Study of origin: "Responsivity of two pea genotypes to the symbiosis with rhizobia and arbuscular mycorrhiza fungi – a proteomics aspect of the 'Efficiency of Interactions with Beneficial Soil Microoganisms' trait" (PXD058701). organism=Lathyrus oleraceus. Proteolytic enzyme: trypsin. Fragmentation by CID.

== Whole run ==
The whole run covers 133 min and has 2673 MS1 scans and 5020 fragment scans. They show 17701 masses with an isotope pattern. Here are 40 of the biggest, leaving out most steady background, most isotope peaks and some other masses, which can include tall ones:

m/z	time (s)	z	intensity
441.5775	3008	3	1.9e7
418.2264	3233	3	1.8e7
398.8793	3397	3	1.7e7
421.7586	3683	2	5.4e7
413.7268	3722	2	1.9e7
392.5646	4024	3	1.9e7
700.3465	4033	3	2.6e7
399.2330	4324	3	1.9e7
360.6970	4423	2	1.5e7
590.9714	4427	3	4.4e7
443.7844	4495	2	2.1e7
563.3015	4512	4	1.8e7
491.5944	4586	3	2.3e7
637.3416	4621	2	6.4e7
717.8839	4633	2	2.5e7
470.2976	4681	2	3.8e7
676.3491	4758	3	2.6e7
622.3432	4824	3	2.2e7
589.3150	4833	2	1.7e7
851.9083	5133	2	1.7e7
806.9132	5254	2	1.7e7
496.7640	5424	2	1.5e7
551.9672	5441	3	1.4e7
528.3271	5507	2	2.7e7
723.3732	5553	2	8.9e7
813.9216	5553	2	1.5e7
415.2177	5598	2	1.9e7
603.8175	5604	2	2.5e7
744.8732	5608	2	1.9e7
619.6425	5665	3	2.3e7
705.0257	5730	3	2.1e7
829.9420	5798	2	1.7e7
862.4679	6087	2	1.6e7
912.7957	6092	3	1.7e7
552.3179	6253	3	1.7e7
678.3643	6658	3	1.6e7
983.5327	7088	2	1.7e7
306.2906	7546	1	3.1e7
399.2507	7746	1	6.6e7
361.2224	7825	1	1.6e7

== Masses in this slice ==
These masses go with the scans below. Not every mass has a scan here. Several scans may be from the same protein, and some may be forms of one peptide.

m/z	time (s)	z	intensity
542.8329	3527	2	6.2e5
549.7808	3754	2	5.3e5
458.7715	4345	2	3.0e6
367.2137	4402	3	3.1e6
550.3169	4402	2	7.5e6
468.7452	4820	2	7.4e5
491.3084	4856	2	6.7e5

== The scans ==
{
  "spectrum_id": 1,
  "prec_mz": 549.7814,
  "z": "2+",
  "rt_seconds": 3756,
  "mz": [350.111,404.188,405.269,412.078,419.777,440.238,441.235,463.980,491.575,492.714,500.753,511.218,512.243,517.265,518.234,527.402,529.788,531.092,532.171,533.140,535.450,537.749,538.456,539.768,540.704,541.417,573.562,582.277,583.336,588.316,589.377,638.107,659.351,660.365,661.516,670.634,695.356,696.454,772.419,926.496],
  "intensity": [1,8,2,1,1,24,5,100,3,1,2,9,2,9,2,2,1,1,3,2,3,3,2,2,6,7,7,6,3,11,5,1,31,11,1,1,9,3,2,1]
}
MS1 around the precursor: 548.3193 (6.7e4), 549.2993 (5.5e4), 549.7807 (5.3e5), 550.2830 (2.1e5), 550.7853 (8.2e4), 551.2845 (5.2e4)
Top candidate: GDPGIAALNDR (prob. 0.99)
Ion assignments:
  404.188 y3
  517.265 y4
  588.316 y5
  659.351 y6
  772.419 y7
  926.496 y9
  582.277 b7
  695.356 b8
  512.243 y10-H2O++
  660.365 y6 isotope

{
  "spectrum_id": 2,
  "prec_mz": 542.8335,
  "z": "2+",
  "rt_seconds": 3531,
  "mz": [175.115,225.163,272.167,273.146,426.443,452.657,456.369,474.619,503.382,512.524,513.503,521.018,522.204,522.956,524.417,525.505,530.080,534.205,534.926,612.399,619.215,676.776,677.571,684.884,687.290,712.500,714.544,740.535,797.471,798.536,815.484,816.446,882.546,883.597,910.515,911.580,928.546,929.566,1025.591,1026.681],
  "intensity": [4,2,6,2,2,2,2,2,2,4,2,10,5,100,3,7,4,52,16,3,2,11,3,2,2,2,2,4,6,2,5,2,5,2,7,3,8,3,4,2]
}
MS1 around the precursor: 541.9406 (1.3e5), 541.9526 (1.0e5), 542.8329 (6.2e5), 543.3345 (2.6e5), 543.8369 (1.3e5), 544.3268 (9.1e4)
Top candidate: RLTIQGAGLR (prob. 0.90)
Ion assignments:
  175.115 y1
  815.484 y8
  928.546 y9
  612.399 b5
  797.471 b8
  910.515 b9
  882.546 a9

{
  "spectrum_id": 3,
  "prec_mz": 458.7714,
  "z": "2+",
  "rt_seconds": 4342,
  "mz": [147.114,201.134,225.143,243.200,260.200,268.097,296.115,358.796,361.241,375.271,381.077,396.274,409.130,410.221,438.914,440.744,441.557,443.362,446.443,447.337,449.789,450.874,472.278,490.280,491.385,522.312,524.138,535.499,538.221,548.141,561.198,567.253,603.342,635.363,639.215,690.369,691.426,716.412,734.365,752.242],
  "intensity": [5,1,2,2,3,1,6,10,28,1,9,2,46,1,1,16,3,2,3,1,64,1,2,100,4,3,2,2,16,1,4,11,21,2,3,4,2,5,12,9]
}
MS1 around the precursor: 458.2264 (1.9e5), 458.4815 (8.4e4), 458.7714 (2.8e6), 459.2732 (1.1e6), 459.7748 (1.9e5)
Top candidate: EALLETIK (prob. 0.98)
Ion assignments:
  147.114 y1
  260.200 y2
  361.241 y3
  490.280 y4
  472.278 y4-H2O

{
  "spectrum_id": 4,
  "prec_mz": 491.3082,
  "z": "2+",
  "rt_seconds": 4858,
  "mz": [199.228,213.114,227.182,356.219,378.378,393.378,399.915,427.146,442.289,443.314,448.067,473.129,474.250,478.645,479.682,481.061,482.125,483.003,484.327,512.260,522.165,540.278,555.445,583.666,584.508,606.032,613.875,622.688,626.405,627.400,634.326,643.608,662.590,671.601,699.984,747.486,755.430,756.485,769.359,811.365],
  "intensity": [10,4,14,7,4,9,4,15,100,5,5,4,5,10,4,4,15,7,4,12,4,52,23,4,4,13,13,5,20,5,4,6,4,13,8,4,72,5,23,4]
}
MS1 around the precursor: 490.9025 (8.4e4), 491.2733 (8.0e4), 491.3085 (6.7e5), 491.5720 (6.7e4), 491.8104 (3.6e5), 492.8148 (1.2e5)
Top candidate: ILEAIPLGR (prob. 0.90)
Ion assignments:
  442.289 y4
  626.405 y6
  755.430 y7
  227.182 b2
  356.219 b3
  627.400 y6 isotope

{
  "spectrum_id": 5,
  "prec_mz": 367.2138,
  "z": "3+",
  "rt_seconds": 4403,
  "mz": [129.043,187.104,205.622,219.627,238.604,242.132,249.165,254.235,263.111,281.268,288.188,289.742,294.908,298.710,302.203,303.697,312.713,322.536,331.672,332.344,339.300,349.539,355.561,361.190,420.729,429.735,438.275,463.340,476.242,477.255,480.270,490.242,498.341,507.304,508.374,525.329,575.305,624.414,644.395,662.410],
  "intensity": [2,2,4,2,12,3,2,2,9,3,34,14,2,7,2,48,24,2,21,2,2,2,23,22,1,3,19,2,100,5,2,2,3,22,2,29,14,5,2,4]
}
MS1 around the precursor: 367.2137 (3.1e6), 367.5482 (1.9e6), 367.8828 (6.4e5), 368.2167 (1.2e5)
Top candidate: KLPVSVDWR (prob. 0.95)
Ion assignments:
  476.242 y3
  575.305 y4
  331.672 y5++
  429.735 y7++
  624.414 b6
  312.713 b6++
  420.729 y7-H2O++
  303.697 b6-H2O++

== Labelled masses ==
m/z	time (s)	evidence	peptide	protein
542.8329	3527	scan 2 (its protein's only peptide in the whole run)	RLTIQGAGLR	Enoyl reductase (ER) domain-containing protein (A0A9D5BR15) (rests on one peptide)
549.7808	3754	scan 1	GDPGIAALNDR	Phosphoenolpyruvate carboxylase (P51062)
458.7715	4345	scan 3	EALLETIK	Leghemoglobin Lb120-1 (O80405)
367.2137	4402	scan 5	KLPVSVDWR	Uncharacterized protein (A0A9D4XBA4)
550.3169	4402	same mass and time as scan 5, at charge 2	KLPVSVDWR	Uncharacterized protein (A0A9D4XBA4)
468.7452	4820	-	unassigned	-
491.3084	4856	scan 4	ILEAIPLGR	3-oxoacyl-[acyl-carrier-protein] reductase (A0A9D5AFT2)